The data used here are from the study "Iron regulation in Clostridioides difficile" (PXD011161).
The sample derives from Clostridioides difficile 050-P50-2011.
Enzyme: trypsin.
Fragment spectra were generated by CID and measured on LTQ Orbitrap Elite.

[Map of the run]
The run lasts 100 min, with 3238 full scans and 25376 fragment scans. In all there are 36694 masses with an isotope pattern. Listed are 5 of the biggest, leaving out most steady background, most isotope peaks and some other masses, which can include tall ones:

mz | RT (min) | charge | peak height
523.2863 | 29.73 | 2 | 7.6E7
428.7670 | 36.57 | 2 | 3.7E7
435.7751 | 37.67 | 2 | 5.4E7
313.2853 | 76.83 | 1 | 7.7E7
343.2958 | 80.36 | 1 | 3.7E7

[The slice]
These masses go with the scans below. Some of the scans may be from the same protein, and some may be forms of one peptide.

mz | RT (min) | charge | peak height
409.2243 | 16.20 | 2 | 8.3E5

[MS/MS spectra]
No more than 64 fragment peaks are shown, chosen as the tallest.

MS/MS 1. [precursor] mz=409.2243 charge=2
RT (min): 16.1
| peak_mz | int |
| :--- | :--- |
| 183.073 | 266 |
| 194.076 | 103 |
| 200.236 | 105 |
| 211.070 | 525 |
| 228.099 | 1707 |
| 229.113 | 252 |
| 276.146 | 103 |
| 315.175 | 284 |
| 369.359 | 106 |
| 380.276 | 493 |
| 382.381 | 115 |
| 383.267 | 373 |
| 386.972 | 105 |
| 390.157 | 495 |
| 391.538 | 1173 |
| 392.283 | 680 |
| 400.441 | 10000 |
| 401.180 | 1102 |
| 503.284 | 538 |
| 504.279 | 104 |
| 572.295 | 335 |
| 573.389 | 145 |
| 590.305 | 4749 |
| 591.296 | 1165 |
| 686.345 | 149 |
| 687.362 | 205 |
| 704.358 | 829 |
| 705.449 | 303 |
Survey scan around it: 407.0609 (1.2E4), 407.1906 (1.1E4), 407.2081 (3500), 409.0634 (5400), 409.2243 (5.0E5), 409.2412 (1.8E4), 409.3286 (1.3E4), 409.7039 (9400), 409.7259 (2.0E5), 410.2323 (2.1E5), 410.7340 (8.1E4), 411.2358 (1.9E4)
Fragment matches:
y2+: 276.15
b3+: 315.18
y4+: 503.28
y4+ iso1: 504.28
y5-H2O+: 572.30
y5+: 590.31
y6-H2O+: 686.35
y6+: 704.36
Top hit: LNSLNEK (very likely)
Source protein: Precursor of the S-layer proteins (slpA, Q183M8)

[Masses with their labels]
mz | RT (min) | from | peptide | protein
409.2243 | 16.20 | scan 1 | LNSLNEK | slpA